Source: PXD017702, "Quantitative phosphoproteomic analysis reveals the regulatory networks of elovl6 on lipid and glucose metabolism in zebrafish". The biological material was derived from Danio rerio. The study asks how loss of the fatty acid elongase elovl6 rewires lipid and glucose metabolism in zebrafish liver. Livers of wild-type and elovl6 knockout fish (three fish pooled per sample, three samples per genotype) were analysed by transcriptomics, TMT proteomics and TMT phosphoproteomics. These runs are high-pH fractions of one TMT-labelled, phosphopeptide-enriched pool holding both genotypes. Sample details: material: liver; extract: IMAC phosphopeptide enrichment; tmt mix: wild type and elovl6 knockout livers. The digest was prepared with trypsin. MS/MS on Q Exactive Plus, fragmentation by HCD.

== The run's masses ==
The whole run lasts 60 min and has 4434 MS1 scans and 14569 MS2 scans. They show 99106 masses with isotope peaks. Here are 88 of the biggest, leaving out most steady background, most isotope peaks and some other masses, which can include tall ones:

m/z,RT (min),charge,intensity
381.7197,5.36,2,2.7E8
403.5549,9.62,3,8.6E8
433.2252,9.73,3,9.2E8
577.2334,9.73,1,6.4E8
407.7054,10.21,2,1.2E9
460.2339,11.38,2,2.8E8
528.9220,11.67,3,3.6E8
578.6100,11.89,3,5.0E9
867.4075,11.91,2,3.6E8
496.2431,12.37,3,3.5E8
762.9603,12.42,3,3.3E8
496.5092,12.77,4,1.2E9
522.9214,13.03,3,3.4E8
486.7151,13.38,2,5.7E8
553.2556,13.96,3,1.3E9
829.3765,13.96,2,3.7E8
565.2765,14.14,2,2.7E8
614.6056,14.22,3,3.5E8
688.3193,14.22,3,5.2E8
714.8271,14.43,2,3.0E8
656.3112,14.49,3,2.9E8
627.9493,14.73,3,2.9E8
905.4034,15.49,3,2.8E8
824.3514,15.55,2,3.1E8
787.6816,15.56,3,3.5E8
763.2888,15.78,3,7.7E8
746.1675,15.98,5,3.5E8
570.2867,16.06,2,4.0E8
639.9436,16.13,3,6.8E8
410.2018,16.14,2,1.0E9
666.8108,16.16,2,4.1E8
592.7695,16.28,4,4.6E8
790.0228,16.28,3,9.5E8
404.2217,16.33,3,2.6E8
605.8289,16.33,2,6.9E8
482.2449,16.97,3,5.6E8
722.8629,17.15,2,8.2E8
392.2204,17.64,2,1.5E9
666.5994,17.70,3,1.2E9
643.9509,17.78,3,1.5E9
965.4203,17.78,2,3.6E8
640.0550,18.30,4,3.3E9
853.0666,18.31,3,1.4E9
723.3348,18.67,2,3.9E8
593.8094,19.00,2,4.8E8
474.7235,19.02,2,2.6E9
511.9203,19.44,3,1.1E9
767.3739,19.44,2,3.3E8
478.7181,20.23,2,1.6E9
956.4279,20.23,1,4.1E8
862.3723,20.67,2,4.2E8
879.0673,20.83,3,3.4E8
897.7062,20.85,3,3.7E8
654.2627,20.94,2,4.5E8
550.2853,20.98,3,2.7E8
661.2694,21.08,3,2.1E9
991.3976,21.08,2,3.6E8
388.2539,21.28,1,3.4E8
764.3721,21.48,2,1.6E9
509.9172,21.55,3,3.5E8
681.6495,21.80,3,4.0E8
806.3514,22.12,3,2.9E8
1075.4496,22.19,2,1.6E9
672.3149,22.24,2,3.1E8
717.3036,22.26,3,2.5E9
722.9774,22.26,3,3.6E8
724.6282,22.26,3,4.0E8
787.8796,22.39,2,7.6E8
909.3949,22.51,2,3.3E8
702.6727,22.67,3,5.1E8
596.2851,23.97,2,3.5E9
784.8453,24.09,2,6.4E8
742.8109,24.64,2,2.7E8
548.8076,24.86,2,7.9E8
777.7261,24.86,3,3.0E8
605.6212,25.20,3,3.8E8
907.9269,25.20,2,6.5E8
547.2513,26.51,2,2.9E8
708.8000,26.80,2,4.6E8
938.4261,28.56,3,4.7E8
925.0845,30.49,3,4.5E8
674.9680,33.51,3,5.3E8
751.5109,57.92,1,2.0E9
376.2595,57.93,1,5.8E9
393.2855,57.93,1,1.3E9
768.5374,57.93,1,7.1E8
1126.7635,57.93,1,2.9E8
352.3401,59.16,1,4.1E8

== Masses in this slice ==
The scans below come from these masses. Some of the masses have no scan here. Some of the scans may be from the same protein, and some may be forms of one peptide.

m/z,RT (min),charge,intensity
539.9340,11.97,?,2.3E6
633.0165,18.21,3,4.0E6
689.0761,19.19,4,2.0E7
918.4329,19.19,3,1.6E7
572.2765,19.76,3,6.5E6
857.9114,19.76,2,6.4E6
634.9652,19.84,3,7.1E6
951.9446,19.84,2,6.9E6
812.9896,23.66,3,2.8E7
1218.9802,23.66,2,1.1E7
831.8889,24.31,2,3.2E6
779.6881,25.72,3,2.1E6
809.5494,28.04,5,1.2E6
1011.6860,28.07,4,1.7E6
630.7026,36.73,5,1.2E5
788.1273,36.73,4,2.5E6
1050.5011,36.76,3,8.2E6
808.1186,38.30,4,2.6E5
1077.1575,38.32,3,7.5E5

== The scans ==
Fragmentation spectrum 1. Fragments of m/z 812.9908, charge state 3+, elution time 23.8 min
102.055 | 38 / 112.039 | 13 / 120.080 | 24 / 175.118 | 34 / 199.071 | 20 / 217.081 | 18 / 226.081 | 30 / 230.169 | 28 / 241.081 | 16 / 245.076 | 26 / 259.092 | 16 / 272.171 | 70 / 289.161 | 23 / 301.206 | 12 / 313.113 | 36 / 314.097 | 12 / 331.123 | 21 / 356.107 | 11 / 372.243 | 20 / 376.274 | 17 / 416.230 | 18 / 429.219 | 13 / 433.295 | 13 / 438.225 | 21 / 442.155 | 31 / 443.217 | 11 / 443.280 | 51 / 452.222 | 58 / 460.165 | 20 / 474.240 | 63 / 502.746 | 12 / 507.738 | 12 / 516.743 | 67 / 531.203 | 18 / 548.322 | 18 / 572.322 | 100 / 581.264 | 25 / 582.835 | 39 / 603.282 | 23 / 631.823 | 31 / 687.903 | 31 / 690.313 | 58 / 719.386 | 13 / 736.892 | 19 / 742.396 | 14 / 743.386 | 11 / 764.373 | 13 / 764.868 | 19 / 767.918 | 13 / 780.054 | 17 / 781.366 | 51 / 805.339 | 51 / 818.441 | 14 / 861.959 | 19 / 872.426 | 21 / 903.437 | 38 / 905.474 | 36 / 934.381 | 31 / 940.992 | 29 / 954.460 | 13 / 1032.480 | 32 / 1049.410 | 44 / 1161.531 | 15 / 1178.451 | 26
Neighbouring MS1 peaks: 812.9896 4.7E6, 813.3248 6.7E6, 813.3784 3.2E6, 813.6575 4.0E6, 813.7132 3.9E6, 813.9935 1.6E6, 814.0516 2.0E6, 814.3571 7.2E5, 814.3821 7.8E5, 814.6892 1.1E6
Peak annotations:
mz,ion
175.118,y1
289.161,y2
474.240,y4
603.282,y5
690.313,y6
805.339,y7
934.381,y8
1049.410,y9
1178.451,y10
301.206,b1
372.243,b2
443.280,b3
572.322,b4
719.386,b5
903.437,b7-H3PO4
1032.480,b8-H3PO4
1161.531,b9-H3PO4
102.055,imm. E
120.080,imm. F
230.169,whole tag
Best candidate: (tmt)-AAAEFS(ph)DEEEDEDSEGQNR
Confidence in the match: 0.99

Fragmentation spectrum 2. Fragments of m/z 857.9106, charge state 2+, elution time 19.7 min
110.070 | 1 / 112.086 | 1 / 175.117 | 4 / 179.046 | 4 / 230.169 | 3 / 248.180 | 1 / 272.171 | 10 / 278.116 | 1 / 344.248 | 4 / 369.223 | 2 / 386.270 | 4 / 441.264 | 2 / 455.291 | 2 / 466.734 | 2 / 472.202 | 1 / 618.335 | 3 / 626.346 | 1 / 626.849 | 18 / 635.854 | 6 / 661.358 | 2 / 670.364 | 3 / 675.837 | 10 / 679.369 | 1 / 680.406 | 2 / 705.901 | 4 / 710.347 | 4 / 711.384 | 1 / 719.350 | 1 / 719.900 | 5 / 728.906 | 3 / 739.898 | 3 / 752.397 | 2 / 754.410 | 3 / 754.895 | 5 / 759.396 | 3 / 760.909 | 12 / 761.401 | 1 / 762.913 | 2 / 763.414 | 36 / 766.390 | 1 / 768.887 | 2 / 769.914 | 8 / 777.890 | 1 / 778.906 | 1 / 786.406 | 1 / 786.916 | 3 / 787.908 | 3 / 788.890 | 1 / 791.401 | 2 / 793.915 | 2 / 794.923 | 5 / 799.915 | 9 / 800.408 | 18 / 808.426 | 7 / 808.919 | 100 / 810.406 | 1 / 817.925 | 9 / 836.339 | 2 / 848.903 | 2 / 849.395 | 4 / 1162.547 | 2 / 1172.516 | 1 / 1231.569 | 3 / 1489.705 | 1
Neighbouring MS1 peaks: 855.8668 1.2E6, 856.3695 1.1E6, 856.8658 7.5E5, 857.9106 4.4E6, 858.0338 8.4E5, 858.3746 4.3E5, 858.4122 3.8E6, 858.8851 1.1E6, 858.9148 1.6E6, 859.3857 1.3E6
Peak annotations:
mz,ion
179.046,y1
278.116,y2
836.339,y8
1162.547,y11
386.270,b1
766.390,b4
675.837,b10^2+
719.350,b11^2+
768.887,b12^2+
1231.569,y12-H3PO4
455.291,b2-H3PO4
626.849,b10-H3PO4^2+
670.364,b11-H3PO4^2+
710.347,b11-H2O^2+
719.900,b12-H3PO4^2+
808.919,parent-H3PO4^2+
848.903,parent-H2O^2+
849.395,parent-NH3^2+
472.202,internal PASTD
112.086,imm. R-NH3
230.169,whole tag
Best candidate: (tmt)-RS(ph)GRLPASTDSVC(cam)
Confidence in the match: 0.90

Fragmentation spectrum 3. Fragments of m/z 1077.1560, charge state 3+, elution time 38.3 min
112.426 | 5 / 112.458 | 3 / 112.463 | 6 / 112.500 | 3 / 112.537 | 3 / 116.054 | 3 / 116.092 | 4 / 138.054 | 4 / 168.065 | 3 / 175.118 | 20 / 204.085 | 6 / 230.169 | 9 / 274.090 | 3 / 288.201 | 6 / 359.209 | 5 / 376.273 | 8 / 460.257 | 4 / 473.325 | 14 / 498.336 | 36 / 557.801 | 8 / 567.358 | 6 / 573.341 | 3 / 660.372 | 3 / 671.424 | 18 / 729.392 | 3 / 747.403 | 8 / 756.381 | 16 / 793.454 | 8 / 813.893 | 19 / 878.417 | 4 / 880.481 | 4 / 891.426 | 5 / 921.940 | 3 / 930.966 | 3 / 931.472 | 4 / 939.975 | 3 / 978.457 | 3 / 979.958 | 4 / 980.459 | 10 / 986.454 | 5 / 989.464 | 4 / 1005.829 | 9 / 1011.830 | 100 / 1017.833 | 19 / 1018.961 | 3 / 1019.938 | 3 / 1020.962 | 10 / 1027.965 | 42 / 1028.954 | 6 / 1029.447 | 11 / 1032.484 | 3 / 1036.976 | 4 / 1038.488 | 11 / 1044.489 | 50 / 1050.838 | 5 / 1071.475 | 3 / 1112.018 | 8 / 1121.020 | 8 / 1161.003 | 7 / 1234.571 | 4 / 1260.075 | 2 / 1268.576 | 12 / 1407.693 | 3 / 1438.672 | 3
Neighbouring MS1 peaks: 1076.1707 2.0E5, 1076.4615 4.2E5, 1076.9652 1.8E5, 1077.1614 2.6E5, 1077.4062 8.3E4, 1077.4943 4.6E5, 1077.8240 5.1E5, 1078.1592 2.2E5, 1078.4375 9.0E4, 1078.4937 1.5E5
Peak annotations:
mz,ion
175.118,y1
288.201,y2
498.336,y4
891.426,y7
978.457,y8
359.209,b1
460.257,b2
573.341,b3
660.372,b4
747.403,b5
557.801,b9^2+
756.381,b13^2+
813.893,b14^2+
878.417,b15^2+
986.454,b17^2+
567.358,y5-H3PO4
793.454,y7-H3PO4
880.481,y8-H3PO4
729.392,b5-H2O
1020.962,b18-H3PO4^2+
1121.020,b20-H3PO4^2+
1161.003,b20-H2O^2+
1044.489,parent-H3PO4^3+
1071.475,parent-NH3^3+
230.169,whole tag
Best candidate: (tmt)-ETLSSPGGRPQGDDESES(ph)LSPES(ph)PLLR
Confidence in the match: 0.95

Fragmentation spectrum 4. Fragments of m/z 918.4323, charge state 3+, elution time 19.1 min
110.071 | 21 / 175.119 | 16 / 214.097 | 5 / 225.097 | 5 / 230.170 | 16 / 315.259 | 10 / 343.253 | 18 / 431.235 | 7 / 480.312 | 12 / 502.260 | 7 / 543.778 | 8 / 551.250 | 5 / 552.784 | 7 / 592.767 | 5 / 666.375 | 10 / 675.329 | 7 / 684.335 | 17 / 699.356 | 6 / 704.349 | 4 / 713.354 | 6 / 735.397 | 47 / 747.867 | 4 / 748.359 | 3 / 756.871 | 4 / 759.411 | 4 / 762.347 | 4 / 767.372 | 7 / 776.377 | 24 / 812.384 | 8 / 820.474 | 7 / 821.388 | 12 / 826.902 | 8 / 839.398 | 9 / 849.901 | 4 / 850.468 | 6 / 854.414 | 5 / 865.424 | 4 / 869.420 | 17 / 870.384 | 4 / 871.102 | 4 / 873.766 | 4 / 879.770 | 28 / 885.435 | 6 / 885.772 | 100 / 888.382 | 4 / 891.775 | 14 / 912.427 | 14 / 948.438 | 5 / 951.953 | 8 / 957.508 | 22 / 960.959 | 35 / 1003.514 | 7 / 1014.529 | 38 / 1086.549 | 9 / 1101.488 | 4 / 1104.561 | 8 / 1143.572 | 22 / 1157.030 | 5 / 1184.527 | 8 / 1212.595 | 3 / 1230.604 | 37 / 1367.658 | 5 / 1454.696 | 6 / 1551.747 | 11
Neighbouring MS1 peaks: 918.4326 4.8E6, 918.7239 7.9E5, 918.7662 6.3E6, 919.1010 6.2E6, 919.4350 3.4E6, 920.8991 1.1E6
Peak annotations:
mz,ion
175.119,y1
431.235,y4
759.411,y7
957.508,y9
1014.529,y10
1143.572,y11
1230.604,y12
1367.658,y13
684.335,y13^2+
1454.696,y14
1551.747,y15
776.377,y15^2+
826.902,y16^2+
912.427,y18^2+
960.959,y19^2+
343.253,b1
480.312,b2
666.375,b4
1101.488,b8
551.250,b8^2+
762.347,b12^2+
870.384,b14^2+
1212.595,y12-H2O
675.329,y13-H2O^2+
767.372,y15-H2O^2+
951.953,y19-H2O^2+
1157.030,y23-H3PO4^2+
735.397,b5-H3PO4
1003.514,b8-H3PO4
502.260,b8-H3PO4^2+
1104.561,b9-H3PO4
1184.527,b9-H2O
552.784,b9-H3PO4^2+
592.767,b9-H2O^2+
713.354,b12-H3PO4^2+
756.871,b13-H3PO4^2+
821.388,b14-H3PO4^2+
849.901,b15-H3PO4^2+
315.259,a1
885.772,parent-H3PO4^3+
225.097,internal SH
110.071,imm. H
230.170,whole tag
Best candidate: (tmt)-IHGES(ph)PGNTPSHSEGPTTQVNAAR
Confidence in the match: 0.99

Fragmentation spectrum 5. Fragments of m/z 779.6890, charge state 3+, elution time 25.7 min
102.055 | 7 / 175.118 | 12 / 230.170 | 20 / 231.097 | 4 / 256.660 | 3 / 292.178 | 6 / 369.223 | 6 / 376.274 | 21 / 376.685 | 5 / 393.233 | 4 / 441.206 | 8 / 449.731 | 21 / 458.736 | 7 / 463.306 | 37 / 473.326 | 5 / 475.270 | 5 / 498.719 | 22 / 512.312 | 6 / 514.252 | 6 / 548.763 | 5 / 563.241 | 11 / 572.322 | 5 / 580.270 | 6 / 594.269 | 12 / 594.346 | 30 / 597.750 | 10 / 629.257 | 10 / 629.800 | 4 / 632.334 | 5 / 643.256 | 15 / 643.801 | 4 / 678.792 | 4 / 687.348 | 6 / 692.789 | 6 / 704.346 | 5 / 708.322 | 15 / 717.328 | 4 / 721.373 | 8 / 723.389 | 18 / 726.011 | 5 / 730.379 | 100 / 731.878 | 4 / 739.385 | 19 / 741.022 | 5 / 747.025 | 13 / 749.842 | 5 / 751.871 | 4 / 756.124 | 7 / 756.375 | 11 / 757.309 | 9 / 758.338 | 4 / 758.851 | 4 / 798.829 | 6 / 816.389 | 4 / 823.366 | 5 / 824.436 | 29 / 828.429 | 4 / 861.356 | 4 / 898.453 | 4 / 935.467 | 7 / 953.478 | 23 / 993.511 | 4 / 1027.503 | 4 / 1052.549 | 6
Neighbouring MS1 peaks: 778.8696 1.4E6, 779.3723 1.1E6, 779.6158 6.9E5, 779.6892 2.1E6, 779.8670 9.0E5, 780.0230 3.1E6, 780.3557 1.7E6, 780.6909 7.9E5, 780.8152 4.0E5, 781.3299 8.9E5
Peak annotations:
mz,ion
376.274,y1
463.306,y2
594.346,y3
723.389,y4
824.436,y5
953.478,y6
1052.549,y7
376.685,b5^2+
441.206,b6^2+
498.719,b7^2+
563.241,b8^2+
643.256,b9^2+
692.789,b10^2+
757.309,b11^2+
935.467,y6-H2O
512.312,b3-H3PO4
256.660,b3-H3PO4^2+
292.178,b4-H3PO4^2+
898.453,b7-H3PO4
449.731,b7-H3PO4^2+
1027.503,b8-H3PO4
514.252,b8-H3PO4^2+
594.269,b9-H3PO4^2+
643.801,b10-H3PO4^2+
708.322,b11-H3PO4^2+
758.851,b12-H3PO4^2+
798.829,b12-H2O^2+
823.366,b13-H3PO4^2+
747.025,parent-H3PO4^3+
231.097,internal ET
102.055,imm. E
230.170,whole tag
Best candidate: (tmt)-RGS(ph)AAEDEC(cam)VETEMSK(tmt)
Confidence in the match: 0.99

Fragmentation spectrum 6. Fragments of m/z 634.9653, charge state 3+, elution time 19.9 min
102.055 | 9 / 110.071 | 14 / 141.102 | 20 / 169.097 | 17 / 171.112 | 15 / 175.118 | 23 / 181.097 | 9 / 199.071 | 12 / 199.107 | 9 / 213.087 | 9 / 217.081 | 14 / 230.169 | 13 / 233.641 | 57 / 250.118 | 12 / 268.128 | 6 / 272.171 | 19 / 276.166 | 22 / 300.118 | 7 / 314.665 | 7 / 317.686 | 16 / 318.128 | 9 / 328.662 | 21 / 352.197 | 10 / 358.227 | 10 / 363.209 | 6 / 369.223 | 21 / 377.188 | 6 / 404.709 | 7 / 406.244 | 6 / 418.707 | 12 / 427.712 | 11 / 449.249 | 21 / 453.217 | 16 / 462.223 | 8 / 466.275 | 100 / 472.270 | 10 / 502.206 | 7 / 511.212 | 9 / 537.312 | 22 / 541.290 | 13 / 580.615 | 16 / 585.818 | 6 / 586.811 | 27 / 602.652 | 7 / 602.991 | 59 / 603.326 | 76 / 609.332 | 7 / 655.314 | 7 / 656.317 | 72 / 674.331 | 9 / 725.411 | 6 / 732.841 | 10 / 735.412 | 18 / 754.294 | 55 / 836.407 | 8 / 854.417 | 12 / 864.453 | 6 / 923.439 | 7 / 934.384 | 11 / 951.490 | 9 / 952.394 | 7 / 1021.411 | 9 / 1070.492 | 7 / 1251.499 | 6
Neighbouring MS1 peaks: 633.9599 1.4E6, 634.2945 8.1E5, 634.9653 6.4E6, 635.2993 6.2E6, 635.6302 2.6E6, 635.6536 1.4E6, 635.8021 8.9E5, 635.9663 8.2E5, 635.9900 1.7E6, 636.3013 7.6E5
Peak annotations:
mz,ion
175.118,y1
272.171,y2
369.223,y3
466.275,y4
233.641,y4^2+
537.312,y5
317.686,y6^2+
735.412,y7
864.453,y8
951.490,y9
358.227,b1
472.270,b2
754.294,b4
952.394,b6
352.197,y3-NH3
449.249,y4-NH3
541.290,b3-H3PO4
656.317,b4-H3PO4
854.417,b6-H3PO4
934.384,b6-H2O
1021.411,b7-H2O
1070.492,b8-H3PO4
1251.499,b9-H2O
141.102,internal PA-CO
169.097,internal PA
171.112,internal PT-CO
181.097,internal PT-H2O
199.071,internal SE-H2O
199.107,internal PT
213.087,internal DP
217.081,internal SE
300.118,internal TSE-H2O
318.128,internal TSE
102.055,imm. E
230.169,whole tag
Best candidate: (tmt)-QNS(ph)DPTSETPAPPPR
Confidence in the match: 0.99

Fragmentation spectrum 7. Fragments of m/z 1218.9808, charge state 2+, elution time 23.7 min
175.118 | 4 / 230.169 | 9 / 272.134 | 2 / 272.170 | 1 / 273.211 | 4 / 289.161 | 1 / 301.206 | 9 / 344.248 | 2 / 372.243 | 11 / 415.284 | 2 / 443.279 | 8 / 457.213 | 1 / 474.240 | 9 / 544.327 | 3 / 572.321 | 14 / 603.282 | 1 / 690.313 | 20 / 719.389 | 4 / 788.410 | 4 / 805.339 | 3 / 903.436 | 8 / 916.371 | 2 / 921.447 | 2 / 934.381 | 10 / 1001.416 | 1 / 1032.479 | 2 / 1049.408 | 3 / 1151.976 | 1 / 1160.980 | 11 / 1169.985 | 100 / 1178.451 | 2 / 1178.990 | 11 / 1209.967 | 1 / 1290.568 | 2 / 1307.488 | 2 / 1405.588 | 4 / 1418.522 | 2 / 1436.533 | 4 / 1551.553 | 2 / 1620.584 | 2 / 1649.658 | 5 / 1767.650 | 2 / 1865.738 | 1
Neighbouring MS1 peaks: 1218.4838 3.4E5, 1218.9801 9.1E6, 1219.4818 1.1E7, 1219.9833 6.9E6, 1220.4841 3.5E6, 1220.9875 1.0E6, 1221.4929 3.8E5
The same neutral mass as scan 1, in a different charge state and at about the same time. Shared peaks include that scan's y2, y4, y5, y6, y7, y8, y9 and y10.
Peak annotations:
mz,ion
175.118,y1
289.161,y2
474.240,y4
603.282,y5
690.313,y6
805.339,y7
934.381,y8
1049.408,y9
1178.451,y10
1307.488,y11
1436.533,y12
1551.553,y13
301.206,b1
372.243,b2
443.279,b3
572.321,b4
719.389,b5
1001.416,b7
272.134,y2-NH3
457.213,y4-NH3
916.371,y8-H2O
1418.522,y12-H2O
1620.584,y14-H3PO4
1767.650,y15-H3PO4
788.410,b6-H3PO4
903.436,b7-H3PO4
1032.479,b8-H3PO4
1290.568,b10-H3PO4
1405.588,b11-H3PO4
1649.658,b13-H3PO4
1865.738,b15-H3PO4
273.211,a1
344.248,a2
415.284,a3
544.327,a4
1169.985,parent-H3PO4^2+
1209.967,parent-H2O^2+
230.169,whole tag
Best candidate: (tmt)-AAAEFS(ph)DEEEDEDSEGQNR
Confidence in the match: 0.99

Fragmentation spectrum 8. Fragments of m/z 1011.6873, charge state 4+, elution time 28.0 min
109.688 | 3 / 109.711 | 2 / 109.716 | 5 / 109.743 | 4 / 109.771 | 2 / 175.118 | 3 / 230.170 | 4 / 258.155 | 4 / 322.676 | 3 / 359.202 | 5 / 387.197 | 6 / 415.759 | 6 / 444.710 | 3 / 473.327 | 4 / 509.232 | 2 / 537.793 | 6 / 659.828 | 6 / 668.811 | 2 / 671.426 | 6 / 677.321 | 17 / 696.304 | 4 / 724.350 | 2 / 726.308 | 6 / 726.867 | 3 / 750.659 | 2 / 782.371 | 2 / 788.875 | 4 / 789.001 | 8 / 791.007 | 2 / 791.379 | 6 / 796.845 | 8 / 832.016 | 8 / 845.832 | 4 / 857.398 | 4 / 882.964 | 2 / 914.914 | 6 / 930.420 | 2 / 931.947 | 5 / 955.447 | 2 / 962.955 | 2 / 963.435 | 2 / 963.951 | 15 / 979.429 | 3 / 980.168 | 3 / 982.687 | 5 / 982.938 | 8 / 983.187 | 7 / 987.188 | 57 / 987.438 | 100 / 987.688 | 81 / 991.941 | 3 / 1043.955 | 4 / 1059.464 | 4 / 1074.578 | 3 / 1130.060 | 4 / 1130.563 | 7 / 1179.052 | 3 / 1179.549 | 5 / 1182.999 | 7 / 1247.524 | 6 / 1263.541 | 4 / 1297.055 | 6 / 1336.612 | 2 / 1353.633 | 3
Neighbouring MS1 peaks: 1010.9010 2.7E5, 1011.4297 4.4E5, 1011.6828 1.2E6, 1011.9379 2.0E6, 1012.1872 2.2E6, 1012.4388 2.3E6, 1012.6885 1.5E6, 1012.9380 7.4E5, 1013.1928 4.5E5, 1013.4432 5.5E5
Peak annotations:
mz,ion
175.118,y1
359.202,y3
258.155,y4^2+
322.676,y5^2+
387.197,y6^2+
444.710,y7^2+
509.232,y8^2+
726.308,y12^2+
415.759,b3^2+
1074.578,b5
537.793,b5^2+
659.828,b7^2+
724.350,b8^2+
788.875,b9^2+
857.398,b10^2+
914.914,b11^2+
979.429,b12^2+
1043.955,b13^2+
696.304,b13^3+
750.659,b14^3+
1182.999,b15^2+
789.001,b15^3+
1247.524,b16^2+
832.016,b16^3+
1297.055,b17^2+
1353.633,y12-H3PO4
677.321,y12-H3PO4^2+
791.379,y14-H3PO4^2+
930.420,y16-H3PO4^2+
1059.464,y18-H3PO4^2+
987.188,parent-H3PO4^4+
230.170,whole tag
987.438,parent-H3PO4^4+ isotope
987.688,parent-H3PO4^4+ 2nd isotope
Best candidate: (tmt)-QK(tmt)DEDEDEEHDEEYDEVPGLS(ph)EDEERPSR
Confidence in the match: 0.99

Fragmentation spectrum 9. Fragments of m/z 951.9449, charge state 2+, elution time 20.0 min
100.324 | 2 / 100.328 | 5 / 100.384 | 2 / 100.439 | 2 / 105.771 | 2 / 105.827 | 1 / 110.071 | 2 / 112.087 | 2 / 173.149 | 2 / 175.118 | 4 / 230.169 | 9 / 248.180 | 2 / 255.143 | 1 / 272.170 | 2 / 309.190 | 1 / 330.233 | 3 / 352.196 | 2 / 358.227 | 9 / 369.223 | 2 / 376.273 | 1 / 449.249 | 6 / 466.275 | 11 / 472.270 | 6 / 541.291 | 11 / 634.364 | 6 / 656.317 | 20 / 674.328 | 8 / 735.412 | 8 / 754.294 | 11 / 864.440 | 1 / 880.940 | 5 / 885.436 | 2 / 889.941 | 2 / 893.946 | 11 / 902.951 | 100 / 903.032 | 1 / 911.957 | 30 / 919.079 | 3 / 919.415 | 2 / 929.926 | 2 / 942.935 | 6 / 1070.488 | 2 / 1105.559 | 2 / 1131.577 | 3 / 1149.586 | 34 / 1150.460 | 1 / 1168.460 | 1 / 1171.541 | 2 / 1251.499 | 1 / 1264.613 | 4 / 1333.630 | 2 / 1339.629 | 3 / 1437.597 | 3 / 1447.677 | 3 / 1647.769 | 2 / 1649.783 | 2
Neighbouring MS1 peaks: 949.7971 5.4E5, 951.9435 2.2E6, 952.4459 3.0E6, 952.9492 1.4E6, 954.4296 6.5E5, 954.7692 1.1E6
The same neutral mass as scan 6, in a different charge state and at about the same time. The peaks in common include scan 6's b1, b2, b4, y1, y2, y3, y4 and y7.
Peak annotations:
mz,ion
175.118,y1
272.170,y2
369.223,y3
466.275,y4
634.364,y6
735.412,y7
1149.586,y11
1264.613,y12
358.227,b1
472.270,b2
754.294,b4
1168.460,b8
1437.597,b11
255.143,y2-NH3
352.196,y3-NH3
449.249,y4-NH3
1131.577,y11-H2O
1333.630,y13-H3PO4
1447.677,y14-H3PO4
541.291,b3-H3PO4
656.317,b4-H3PO4
1070.488,b8-H3PO4
1150.460,b8-H2O
1171.541,b9-H3PO4
1251.499,b9-H2O
1339.629,b11-H3PO4
330.233,a1
902.951,parent-H3PO4^2+
942.935,parent-H2O^2+
112.087,imm. R-NH3
230.169,whole tag
Best candidate: (tmt)-QNS(ph)DPTSETPAPPPR
Confidence in the match: 0.99

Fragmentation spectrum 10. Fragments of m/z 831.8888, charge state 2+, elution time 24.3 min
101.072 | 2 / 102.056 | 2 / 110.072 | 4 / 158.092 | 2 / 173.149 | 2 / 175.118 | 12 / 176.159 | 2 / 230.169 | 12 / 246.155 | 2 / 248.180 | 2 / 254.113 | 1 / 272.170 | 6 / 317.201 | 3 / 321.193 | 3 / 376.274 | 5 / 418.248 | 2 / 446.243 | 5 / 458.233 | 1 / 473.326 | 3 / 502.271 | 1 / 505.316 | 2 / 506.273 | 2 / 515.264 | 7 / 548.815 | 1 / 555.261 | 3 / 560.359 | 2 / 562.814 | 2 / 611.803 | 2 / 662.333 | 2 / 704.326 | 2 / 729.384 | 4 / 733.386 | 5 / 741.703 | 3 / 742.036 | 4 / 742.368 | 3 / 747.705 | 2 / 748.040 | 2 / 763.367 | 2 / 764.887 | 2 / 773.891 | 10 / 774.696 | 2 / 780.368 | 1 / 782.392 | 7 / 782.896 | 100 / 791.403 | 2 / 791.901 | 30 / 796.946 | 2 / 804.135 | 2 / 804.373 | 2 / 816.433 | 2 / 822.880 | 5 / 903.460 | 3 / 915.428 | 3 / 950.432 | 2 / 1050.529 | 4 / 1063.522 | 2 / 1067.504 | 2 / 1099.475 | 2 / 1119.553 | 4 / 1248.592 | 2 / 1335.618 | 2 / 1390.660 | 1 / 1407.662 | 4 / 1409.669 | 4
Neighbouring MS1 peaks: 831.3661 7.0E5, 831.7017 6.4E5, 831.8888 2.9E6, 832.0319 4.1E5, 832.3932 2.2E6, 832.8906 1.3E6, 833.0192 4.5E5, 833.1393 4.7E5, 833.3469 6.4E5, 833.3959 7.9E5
Peak annotations:
mz,ion
175.118,y1
246.155,y2
502.271,y4
816.433,y8
903.460,y9
1050.529,y10
317.201,b1
446.243,b2
158.092,y1-NH3
1119.553,y11-H3PO4
1248.592,y12-H3PO4
515.264,b3-H3PO4
662.333,b4-H3PO4
950.432,b8-H3PO4
1063.522,b9-H3PO4
418.248,a2
782.896,parent-H3PO4^2+
822.880,parent-H2O^2+
101.072,imm. Q
102.056,imm. E
230.169,whole tag
Best candidate: (tmt)-SES(ph)FSSGGIQQAR
Confidence in the match: 0.99

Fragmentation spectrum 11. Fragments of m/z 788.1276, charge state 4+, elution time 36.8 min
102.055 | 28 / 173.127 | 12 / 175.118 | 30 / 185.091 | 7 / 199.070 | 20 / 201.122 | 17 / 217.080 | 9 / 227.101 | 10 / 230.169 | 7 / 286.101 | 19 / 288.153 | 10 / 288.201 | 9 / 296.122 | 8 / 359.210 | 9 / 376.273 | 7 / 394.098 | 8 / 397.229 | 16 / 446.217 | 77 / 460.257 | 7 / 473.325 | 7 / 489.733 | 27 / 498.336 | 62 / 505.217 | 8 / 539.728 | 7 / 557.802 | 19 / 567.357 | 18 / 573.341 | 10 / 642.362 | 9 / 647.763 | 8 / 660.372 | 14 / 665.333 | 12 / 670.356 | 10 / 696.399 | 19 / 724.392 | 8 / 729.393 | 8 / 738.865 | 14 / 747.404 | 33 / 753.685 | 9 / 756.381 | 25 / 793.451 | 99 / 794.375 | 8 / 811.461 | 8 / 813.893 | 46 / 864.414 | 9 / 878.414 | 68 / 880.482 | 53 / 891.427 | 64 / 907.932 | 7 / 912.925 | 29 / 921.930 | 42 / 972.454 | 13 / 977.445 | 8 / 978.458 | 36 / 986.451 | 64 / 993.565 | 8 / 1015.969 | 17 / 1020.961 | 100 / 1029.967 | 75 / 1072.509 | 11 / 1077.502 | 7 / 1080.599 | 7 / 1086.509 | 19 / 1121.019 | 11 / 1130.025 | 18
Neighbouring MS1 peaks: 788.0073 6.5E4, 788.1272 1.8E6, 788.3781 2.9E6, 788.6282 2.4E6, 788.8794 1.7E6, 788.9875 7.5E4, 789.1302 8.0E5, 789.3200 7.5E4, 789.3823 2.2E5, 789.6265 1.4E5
Against scan 3, the neutral mass is about 79.96 Da lighter. Recurring here: that scan's b14^2+, b15^2+, b17^2+, y1, y2, y4, y7 and y8.
Peak annotations:
mz,ion
175.118,y1
288.201,y2
498.336,y4
665.333,y5
794.375,y6
891.427,y7
446.217,y7^2+
978.458,y8
489.733,y8^2+
359.210,b1
460.257,b2
573.341,b3
660.372,b4
747.404,b5
557.802,b9^2+
670.356,b11^2+
756.381,b13^2+
813.893,b14^2+
878.414,b15^2+
921.930,b16^2+
986.451,b17^2+
1029.967,b18^2+
1086.509,b19^2+
1130.025,b20^2+
567.357,y5-H3PO4
696.399,y6-H3PO4
793.451,y7-H3PO4
397.229,y7-H3PO4^2+
880.482,y8-H3PO4
993.565,y9-H3PO4
1080.599,y10-H3PO4
642.362,b4-H2O
729.393,b5-H2O
912.925,b16-H2O^2+
977.445,b17-H2O^2+
1020.961,b18-H2O^2+
1077.502,b19-H2O^2+
1121.019,b20-H2O^2+
173.127,internal LS-CO
185.091,internal SP
199.070,internal ES-H2O
201.122,internal LS
217.080,internal ES
227.101,internal PE
288.153,internal LSS
394.098,internal PES(ph)
102.055,imm. E
230.169,whole tag
Best candidate: (tmt)-ETLSSPGGRPQGDDESESLSPES(ph)PLLR
Confidence in the match: 0.99

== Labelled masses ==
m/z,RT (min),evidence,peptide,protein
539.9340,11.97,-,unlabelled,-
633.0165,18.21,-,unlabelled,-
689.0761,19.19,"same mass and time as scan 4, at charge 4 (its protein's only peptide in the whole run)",(tmt)-IHGES(ph)PGNTPSHSEGPTTQVNAAR,pcf11 (rests on one peptide)
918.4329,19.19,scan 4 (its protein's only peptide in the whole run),(tmt)-IHGES(ph)PGNTPSHSEGPTTQVNAAR,pcf11 (rests on one peptide)
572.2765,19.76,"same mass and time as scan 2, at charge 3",(tmt)-RS(ph)GRLPASTDSVC(cam),ppp1r9ala
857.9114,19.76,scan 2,(tmt)-RS(ph)GRLPASTDSVC(cam),ppp1r9ala
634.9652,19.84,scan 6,(tmt)-QNS(ph)DPTSETPAPPPR,tnikb
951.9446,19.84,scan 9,(tmt)-QNS(ph)DPTSETPAPPPR,tnikb
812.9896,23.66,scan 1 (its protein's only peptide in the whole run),(tmt)-AAAEFS(ph)DEEEDEDSEGQNR,strn (rests on one peptide)
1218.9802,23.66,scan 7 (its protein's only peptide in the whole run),(tmt)-AAAEFS(ph)DEEEDEDSEGQNR,strn (rests on one peptide)
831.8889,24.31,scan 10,(tmt)-SES(ph)FSSGGIQQAR,tnikb
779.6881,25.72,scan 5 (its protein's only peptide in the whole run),(tmt)-RGS(ph)AAEDEC(cam)VETEMSK(tmt),si:dkey-100n23.3 (rests on one peptide)
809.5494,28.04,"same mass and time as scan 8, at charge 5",(tmt)-QK(tmt)DEDEDEEHDEEYDEVPGLS(ph)EDEERPSR,ppp1r9ala
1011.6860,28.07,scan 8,(tmt)-QK(tmt)DEDEDEEHDEEYDEVPGLS(ph)EDEERPSR,ppp1r9ala
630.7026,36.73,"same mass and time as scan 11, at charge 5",(tmt)-ETLSSPGGRPQGDDESESLSPES(ph)PLLR,ppp1r9ala
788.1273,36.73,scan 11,(tmt)-ETLSSPGGRPQGDDESESLSPES(ph)PLLR,ppp1r9ala
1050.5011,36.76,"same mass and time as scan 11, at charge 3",(tmt)-ETLSSPGGRPQGDDESESLSPES(ph)PLLR,ppp1r9ala
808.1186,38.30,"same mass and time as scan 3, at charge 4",(tmt)-ETLSSPGGRPQGDDESES(ph)LSPES(ph)PLLR,ppp1r9ala
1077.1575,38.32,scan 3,(tmt)-ETLSSPGGRPQGDDESES(ph)LSPES(ph)PLLR,ppp1r9ala

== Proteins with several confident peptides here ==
- Scans 2, 3, 8 and 11: 3 peptides of Neurabin-1 (ppp1r9ala, E7F571). These scans cover residues 514-542, 962-988 and 1320-1332 of its 1332 residues.
- Scans 6, 9 and 10: 2 peptides of non-specific serine/threonine protein kinase (tnikb, A0A8M2BA19). These scans cover residues 686-698 and 754-768 of its 1439 residues.